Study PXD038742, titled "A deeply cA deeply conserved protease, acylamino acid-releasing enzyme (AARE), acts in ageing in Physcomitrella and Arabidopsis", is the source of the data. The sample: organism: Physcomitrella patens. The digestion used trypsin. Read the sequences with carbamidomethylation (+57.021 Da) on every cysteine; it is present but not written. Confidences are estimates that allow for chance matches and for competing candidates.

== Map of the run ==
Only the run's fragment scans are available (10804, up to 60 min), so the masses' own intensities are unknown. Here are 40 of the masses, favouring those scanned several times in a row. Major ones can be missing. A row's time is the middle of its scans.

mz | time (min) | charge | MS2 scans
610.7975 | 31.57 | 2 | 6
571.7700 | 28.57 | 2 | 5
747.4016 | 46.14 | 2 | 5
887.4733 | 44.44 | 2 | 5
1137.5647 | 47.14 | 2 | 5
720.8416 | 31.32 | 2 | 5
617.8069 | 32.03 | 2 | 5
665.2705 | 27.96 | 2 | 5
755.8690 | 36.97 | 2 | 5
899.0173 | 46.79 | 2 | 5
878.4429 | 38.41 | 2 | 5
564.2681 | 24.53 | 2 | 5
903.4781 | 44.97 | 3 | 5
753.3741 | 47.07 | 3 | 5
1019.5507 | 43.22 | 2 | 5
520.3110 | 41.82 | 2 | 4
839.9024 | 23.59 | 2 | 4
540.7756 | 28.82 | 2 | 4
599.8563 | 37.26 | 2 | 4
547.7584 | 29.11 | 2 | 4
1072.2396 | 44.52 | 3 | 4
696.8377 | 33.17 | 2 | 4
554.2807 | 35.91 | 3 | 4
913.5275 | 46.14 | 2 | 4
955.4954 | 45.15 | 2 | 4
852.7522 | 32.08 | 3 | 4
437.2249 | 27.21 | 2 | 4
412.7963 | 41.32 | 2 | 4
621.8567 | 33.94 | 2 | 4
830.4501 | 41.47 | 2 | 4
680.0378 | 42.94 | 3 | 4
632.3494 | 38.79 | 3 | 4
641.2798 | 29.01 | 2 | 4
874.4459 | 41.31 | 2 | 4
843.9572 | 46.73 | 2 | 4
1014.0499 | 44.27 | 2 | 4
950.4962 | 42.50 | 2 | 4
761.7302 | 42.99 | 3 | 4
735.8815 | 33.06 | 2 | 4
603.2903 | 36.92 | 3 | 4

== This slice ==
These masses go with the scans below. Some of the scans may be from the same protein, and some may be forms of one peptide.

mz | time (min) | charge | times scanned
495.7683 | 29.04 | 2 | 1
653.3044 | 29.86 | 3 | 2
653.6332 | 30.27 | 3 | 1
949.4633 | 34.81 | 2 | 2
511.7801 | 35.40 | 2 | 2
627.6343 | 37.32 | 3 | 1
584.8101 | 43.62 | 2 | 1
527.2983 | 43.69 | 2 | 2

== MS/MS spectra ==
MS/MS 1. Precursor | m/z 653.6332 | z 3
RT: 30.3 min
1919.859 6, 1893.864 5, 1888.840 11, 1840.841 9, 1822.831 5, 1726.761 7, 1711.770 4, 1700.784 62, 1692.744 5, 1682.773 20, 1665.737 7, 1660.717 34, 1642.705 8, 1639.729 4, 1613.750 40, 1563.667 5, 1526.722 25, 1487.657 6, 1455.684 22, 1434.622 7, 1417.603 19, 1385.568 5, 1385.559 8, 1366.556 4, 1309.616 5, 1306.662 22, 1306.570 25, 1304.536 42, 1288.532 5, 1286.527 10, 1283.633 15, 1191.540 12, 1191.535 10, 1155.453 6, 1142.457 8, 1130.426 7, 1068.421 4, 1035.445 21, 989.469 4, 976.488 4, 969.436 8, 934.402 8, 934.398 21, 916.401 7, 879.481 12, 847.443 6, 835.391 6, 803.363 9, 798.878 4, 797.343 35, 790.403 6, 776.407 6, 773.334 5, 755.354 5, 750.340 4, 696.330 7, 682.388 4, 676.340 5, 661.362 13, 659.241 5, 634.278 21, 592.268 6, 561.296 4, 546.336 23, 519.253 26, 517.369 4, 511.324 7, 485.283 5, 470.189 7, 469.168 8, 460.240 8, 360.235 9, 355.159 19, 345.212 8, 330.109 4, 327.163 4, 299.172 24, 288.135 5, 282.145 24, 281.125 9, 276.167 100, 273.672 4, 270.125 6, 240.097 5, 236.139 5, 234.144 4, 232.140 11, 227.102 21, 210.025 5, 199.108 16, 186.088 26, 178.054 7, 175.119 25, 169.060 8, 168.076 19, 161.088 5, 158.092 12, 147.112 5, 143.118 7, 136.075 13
Fragment matches: 276.167 y2, 797.343 y7, 1660.717 y15, 186.088 b2, 519.253 y5, 1306.570 y12, 175.119 y1, 299.172 b3, 282.145 b3-NH3, 1035.445 y9, 634.278 y6, 227.102 internal-PE, 1417.603 y13-NH3, 355.159 internal-PEQ, 168.076 b2-H2O, 199.108 internal-PE-CO, 136.075 Imm-Y, 158.092 a2, 1191.540 y11, 169.060 b2-NH3, 934.402 y8, 1642.705 y15-H2O, 470.189 internal-PEQN[Deamidated], 1434.622 y13, 773.334 y14-H2O++, 1563.667 y14, 750.340 b7-H2O
Plausible peptides:
1) QGLPEQN[Deamidated]GVTHYDAGDTR | secure

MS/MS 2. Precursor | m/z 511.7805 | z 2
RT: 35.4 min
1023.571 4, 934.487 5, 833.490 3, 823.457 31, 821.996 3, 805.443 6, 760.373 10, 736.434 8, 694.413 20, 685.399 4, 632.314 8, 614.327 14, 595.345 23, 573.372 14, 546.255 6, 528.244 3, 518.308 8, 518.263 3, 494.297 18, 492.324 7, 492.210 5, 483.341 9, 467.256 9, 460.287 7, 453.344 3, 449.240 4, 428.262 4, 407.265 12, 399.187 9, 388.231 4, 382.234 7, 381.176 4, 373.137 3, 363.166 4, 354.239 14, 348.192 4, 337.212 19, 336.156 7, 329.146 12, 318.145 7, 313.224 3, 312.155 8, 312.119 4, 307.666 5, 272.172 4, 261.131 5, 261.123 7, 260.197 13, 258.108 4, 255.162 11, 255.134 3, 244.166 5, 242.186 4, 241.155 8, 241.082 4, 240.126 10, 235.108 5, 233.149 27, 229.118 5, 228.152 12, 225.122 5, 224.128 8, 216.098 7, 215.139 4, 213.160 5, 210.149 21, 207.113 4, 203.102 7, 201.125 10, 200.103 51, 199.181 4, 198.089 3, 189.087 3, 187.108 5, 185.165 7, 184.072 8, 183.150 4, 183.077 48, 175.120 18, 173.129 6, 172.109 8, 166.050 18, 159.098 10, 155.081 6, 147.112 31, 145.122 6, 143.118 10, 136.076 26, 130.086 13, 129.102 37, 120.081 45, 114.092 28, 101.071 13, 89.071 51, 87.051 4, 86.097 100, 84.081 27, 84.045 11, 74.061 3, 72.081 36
Fragment matches: 86.097 Imm-L/I, 200.103 b2, 183.077 b2-NH3, 120.081 Imm-F, 129.102 y1-H2O, 72.081 Imm-V, 823.457 y7, 147.112 y1, 84.081 Imm-K-NH3, 595.345 y5, 694.413 y6, 494.297 y4, 130.086 y1-NH3, 260.197 y2, 101.071 Imm-Q, 407.265 y3, 329.146 b3, 84.045 Imm-E-H2O, 201.125 internal-VT, 467.256 y8-H2O++, 172.109 a2, 336.156 internal-TSF, 318.145 internal-TSF-H2O, 805.443 y7-H2O, 173.129 internal-VT-CO, 934.487 y8-NH3, 235.108 internal-SF, 229.118 internal-EV, 312.119 b3-NH3, 348.192 internal-SFL, 449.240 internal-TSFL, 258.108 internal-QE, 207.113 internal-SF-CO, 242.186 y2-H2O, 189.087 internal-TS, 74.061 Imm-T
Plausible peptides:
1) AQEVTSFLK | secure

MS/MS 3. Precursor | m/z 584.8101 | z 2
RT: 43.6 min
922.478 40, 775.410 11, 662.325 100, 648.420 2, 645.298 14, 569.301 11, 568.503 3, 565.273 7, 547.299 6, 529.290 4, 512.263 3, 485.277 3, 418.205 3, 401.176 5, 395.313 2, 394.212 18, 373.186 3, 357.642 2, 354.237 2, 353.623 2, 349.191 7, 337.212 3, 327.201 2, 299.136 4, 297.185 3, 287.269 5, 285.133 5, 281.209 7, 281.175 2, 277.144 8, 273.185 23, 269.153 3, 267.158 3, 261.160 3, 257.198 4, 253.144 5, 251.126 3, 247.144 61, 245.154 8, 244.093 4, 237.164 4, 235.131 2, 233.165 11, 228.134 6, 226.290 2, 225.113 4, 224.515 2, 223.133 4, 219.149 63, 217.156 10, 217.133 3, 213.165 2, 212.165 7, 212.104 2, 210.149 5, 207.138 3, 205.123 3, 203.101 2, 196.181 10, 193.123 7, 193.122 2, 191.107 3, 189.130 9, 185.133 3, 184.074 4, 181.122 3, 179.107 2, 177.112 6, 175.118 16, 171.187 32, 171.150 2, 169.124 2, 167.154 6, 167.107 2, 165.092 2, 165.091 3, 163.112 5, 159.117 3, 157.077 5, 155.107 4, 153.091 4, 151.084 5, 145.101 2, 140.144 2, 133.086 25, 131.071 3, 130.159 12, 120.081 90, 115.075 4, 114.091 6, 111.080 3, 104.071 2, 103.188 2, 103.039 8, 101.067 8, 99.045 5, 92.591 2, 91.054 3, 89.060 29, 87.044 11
Fragment matches: 662.325 y5, 120.081 Imm-F, 219.149 a2, 247.144 b2, 922.478 y7, 394.212 b3, 645.298 y5-NH3, 775.410 y6, 233.165 internal-FL-CO, 565.273 y4, 401.176 y3-NH3, 529.290 internal-PFQR, 373.186 internal-PFQ, 418.205 y3, 261.160 internal-FL
Plausible peptides:
1) FVFLPFQRD | secure

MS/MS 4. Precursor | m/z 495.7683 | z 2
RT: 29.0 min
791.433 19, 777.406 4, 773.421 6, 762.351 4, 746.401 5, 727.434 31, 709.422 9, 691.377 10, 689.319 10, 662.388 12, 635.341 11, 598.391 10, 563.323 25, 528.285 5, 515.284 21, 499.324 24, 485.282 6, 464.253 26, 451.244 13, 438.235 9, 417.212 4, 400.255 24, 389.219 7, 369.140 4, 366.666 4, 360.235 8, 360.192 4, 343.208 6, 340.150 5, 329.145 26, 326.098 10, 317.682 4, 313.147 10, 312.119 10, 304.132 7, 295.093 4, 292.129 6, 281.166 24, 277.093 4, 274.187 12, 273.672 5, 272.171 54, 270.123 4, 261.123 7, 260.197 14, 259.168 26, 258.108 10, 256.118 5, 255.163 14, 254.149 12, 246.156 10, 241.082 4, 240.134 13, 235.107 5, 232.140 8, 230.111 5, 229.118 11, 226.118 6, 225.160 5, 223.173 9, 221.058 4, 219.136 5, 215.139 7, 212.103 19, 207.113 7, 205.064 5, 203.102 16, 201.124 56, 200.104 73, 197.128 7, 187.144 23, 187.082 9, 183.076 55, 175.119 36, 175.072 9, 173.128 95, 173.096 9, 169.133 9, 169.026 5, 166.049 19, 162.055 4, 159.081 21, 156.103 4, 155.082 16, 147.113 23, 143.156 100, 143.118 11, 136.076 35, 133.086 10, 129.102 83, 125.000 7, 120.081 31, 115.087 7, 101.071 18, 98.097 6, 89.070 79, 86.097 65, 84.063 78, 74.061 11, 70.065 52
Fragment matches: 129.102 y1-H2O, 200.104 b2, 86.097 Imm-L/I, 183.076 b2-NH3, 727.434 y7-CH4SO, 329.145 b3, 464.253 y4, 563.323 y5, 400.255 y4-CH4SO, 499.324 y5-CH4SO, 147.113 y1, 791.433 y7, 101.071 Imm-Q, 260.197 y2, 451.244 y8-H2O++, 662.388 y6, 312.119 b3-NH3, 598.391 y6-CH4SO, 304.132 internal-VGM[Oxidation], 389.219 y3-H2O, 773.421 y7-H2O
Plausible peptides:
1) AQEVVGM[Oxidation]LK | secure

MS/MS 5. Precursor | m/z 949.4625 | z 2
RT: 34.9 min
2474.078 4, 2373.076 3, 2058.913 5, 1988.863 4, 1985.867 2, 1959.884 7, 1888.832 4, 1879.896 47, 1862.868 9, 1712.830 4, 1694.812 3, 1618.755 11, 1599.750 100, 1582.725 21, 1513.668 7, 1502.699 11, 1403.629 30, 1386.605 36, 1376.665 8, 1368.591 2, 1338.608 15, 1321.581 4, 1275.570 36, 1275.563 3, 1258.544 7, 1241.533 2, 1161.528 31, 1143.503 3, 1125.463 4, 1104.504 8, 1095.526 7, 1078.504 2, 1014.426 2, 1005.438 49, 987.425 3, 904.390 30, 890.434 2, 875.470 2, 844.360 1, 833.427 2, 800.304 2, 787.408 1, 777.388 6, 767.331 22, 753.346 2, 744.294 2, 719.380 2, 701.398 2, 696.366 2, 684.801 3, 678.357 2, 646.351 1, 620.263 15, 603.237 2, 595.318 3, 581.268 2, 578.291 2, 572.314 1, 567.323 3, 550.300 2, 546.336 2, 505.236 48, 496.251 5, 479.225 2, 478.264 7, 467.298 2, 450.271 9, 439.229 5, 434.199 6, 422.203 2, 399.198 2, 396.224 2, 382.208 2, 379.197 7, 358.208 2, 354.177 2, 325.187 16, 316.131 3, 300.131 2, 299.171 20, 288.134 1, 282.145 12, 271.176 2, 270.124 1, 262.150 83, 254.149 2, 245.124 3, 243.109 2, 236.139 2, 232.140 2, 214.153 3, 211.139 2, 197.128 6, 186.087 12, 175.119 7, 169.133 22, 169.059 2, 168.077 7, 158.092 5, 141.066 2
Fragment matches: 1599.750 y15, 262.150 y2, 1005.438 y9, 505.236 y5, 1275.570 y12, 1386.605 y13-NH3, 1161.528 y11, 904.390 y8, 1403.629 y13, 767.331 y7, 169.133 internal-PV-CO, 1582.725 y15-NH3, 299.171 b3, 325.187 internal-PVQ, 620.263 y6, 186.087 b2, 282.145 b3-NH3, 1502.699 y14, 1618.755 b16-H2O, 1104.504 y10, 1376.665 b13-NH3, 168.077 b2-H2O, 478.264 b5-NH3, 379.197 b4-NH3, 175.119 y1, 1258.544 y12-NH3, 197.128 internal-PV, 434.199 y4, 777.388 b8-NH3, 439.229 internal-PVQN, 496.251 internal-PVQNG, 158.092 a2, 1712.830 y16, 595.318 internal-PVQNGV, 1694.812 y16-H2O, 245.124 y2-NH3, 987.425 y9-H2O, 271.176 a3, 399.198 internal-VQNG, 581.268 y11++, 243.109 internal-QN, 875.470 b9-H2O, 300.131 internal-QNG, 603.237 y6-NH3, 396.224 b4, 719.380 b7-H2O, 169.059 b2-NH3
Plausible peptides:
1) QGLPVQNGVTHFDAGDSR | secure

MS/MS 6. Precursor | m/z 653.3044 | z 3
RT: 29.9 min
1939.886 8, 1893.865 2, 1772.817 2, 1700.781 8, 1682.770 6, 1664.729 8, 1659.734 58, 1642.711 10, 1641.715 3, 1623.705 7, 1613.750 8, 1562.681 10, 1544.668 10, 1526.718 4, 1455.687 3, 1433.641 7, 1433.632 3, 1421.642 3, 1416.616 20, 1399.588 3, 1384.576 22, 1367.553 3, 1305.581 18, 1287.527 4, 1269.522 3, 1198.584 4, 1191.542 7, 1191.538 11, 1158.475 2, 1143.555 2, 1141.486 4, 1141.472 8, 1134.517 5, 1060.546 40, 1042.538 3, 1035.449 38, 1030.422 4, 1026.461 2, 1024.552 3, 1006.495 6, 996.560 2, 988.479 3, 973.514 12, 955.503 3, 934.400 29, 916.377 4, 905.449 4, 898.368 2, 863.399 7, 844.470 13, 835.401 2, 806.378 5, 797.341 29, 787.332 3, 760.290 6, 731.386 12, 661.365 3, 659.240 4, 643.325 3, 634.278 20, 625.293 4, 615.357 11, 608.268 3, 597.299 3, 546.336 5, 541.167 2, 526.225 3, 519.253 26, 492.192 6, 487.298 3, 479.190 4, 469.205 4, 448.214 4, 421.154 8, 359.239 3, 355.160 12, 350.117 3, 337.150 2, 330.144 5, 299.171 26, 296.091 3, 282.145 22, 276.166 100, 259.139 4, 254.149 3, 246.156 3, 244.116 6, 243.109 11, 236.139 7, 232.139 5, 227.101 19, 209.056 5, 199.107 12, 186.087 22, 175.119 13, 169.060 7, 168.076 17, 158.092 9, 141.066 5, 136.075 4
Relative to scan 1, the neutral mass is about 0.99 Da lighter. Recurring here: that scan's y1, y2, y5, y6, y7, y8, y9 and y11. Moved by the same mass: scan 1's y12 to 1305.581, y13 to 1433.641, y14 to 1562.681, y15 to 1659.734.
Fragment matches: 276.166 y2, 1659.734 y15, 1035.449 y9, 797.341 y7, 934.400 y8, 299.171 b3, 519.253 y5, 282.145 b3-NH3, 186.087 b2, 634.278 y6, 1416.616 y13-NH3, 227.101 internal-PE, 1305.581 y12, 168.076 b2-H2O, 175.119 y1, 199.107 internal-PE-CO, 355.160 internal-PEQ, 1191.538 y11, 243.109 internal-QN, 1562.681 y14, 1544.668 y14-H2O, 1642.711 y15-NH3, 158.092 a2, 1664.729 b16-H2O, 169.060 b2-NH3, 1433.641 y13, 1006.495 b10-H2O, 806.378 b8-H2O, 1134.517 y10, 469.205 internal-PEQN, 625.293 internal-PEQNGV, 136.075 Imm-Y, 259.139 y2-NH3, 905.449 b9-H2O, 448.214 y4, 1641.715 y15-H2O, 526.225 internal-PEQNG, 1421.642 b13-H2O, 1772.817 y16, 1143.555 b11-H2O, 337.150 internal-PEQ-H2O
Plausible peptides:
1) QGLPEQNGVTHYDAGDTR | secure

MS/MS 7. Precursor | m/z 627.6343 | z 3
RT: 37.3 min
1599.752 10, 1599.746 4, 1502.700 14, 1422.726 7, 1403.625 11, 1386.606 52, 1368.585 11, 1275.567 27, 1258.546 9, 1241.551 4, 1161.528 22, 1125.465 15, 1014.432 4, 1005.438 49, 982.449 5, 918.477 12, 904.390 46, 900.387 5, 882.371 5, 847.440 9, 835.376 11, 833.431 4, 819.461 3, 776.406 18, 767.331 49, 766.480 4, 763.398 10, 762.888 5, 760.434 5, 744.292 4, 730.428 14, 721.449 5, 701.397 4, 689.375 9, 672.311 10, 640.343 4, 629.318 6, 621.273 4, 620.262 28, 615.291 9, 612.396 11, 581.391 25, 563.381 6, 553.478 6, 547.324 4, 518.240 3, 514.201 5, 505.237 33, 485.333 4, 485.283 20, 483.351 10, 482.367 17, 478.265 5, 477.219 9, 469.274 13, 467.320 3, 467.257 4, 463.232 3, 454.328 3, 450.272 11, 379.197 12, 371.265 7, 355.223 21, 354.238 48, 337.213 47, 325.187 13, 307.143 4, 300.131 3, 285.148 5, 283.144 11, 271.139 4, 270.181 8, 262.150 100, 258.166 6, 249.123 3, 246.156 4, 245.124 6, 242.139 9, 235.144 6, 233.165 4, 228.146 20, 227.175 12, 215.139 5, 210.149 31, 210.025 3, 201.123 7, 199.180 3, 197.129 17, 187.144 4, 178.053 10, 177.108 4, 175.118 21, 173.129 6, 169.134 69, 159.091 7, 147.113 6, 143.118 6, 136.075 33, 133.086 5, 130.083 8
Relative to scan 5, the neutral mass is about 17.03 Da lighter. The peaks in common include that scan's y7, y8, y9, y11, y12, y13, y14 and y15. Moved by the same mass: that scan's b4 to 379.197.
Fragment matches: 262.150 y2, 1386.606 y13-NH3, 767.331 y7, 1005.438 y9, 904.390 y8, 505.237 y5, 620.262 y6, 1275.567 y12, 1161.528 y11, 175.118 y1, 1502.700 y14, 325.187 internal-PVQ, 379.197 b4, 1403.625 y13, 450.272 a5, 1599.752 y15, 1258.546 y12-NH3, 245.124 y2-NH3, 478.265 b5, 271.139 internal-NGV, 300.131 internal-QNG
Plausible peptides:
1) [Gln->pyro-Glu]-QGLPVQNGVTHFDAGDSR | secure

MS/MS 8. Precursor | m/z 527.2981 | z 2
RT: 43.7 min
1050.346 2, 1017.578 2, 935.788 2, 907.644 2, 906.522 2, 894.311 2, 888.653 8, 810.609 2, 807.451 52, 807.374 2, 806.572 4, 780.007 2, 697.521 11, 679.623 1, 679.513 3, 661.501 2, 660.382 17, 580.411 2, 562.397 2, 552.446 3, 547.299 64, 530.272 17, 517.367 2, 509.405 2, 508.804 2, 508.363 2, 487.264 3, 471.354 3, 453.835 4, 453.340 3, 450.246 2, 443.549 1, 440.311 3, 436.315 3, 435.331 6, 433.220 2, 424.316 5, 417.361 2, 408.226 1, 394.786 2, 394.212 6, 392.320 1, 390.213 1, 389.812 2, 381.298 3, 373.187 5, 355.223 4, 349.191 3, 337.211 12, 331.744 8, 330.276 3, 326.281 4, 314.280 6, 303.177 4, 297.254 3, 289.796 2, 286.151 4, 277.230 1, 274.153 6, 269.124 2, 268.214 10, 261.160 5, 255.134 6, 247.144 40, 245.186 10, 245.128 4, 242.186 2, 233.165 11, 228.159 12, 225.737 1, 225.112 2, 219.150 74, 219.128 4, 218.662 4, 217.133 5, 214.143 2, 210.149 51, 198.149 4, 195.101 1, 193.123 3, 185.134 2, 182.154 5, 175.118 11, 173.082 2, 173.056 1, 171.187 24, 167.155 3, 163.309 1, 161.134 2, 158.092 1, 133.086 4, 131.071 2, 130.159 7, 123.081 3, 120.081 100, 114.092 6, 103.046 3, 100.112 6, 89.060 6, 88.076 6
Compared with scan 3, this peptide measures about 115.02 Da lighter. Recurring here: that scan's b2 and b3. Moved by the same mass: scan 3's y3 to 303.177 (y2 here), y4 to 450.246 (y3 here), y5 to 547.299 (y4 here), y6 to 660.382 (y5 here), y7 to 807.451 (y6 here).
Fragment matches: 120.081 Imm-F, 219.150 a2, 547.299 y4, 807.451 y6, 247.144 b2, 660.382 y5, 530.272 y4-NH3, 233.165 internal-FL-CO, 175.118 y1, 274.153 y4++, 394.212 b3, 261.160 internal-FL, 373.187 internal-PFQ, 217.133 internal-PF-CO, 286.151 y2-NH3, 245.128 internal-PF, 303.177 y2, 906.522 y7, 433.220 y3-NH3, 450.246 y3, 158.092 y1-NH3
Plausible peptides:
1) FVFLPFQR | secure

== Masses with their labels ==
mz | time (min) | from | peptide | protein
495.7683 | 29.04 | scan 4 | AQEVVGM[Oxidation]LK | Photosystem I reaction center subunit V, chloroplastic (A9SH79)
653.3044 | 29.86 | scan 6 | QGLPEQNGVTHYDAGDTR | Photosystem I reaction center subunit V, chloroplastic (A9SH79)
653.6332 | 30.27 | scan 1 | QGLPEQN[Deamidated]GVTHYDAGDTR | Photosystem I reaction center subunit V, chloroplastic (A9SH79)
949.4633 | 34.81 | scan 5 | QGLPVQNGVTHFDAGDSR | a variant or close relative of Photosystem I reaction center subunit V, chloroplastic (A9SH79)
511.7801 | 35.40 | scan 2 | AQEVTSFLK | a variant or close relative of Photosystem I reaction center subunit V, chloroplastic (A9SH79)
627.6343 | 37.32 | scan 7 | [Gln->pyro-Glu]-QGLPVQNGVTHFDAGDSR | a variant or close relative of Photosystem I reaction center subunit V, chloroplastic (A9SH79)
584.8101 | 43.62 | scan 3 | FVFLPFQRD | Photosystem I reaction center subunit V, chloroplastic (A9SH79)
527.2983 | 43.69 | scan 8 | FVFLPFQR | Photosystem I reaction center subunit V, chloroplastic (A9SH79)

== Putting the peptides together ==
- Scans 1, 2, 3, 4, 5, 6, 7 and 8: 6 peptides of Photosystem I reaction center subunit V, chloroplastic (LOC112286277, A9SH79, Physcomitrium patens) or of its close relatives.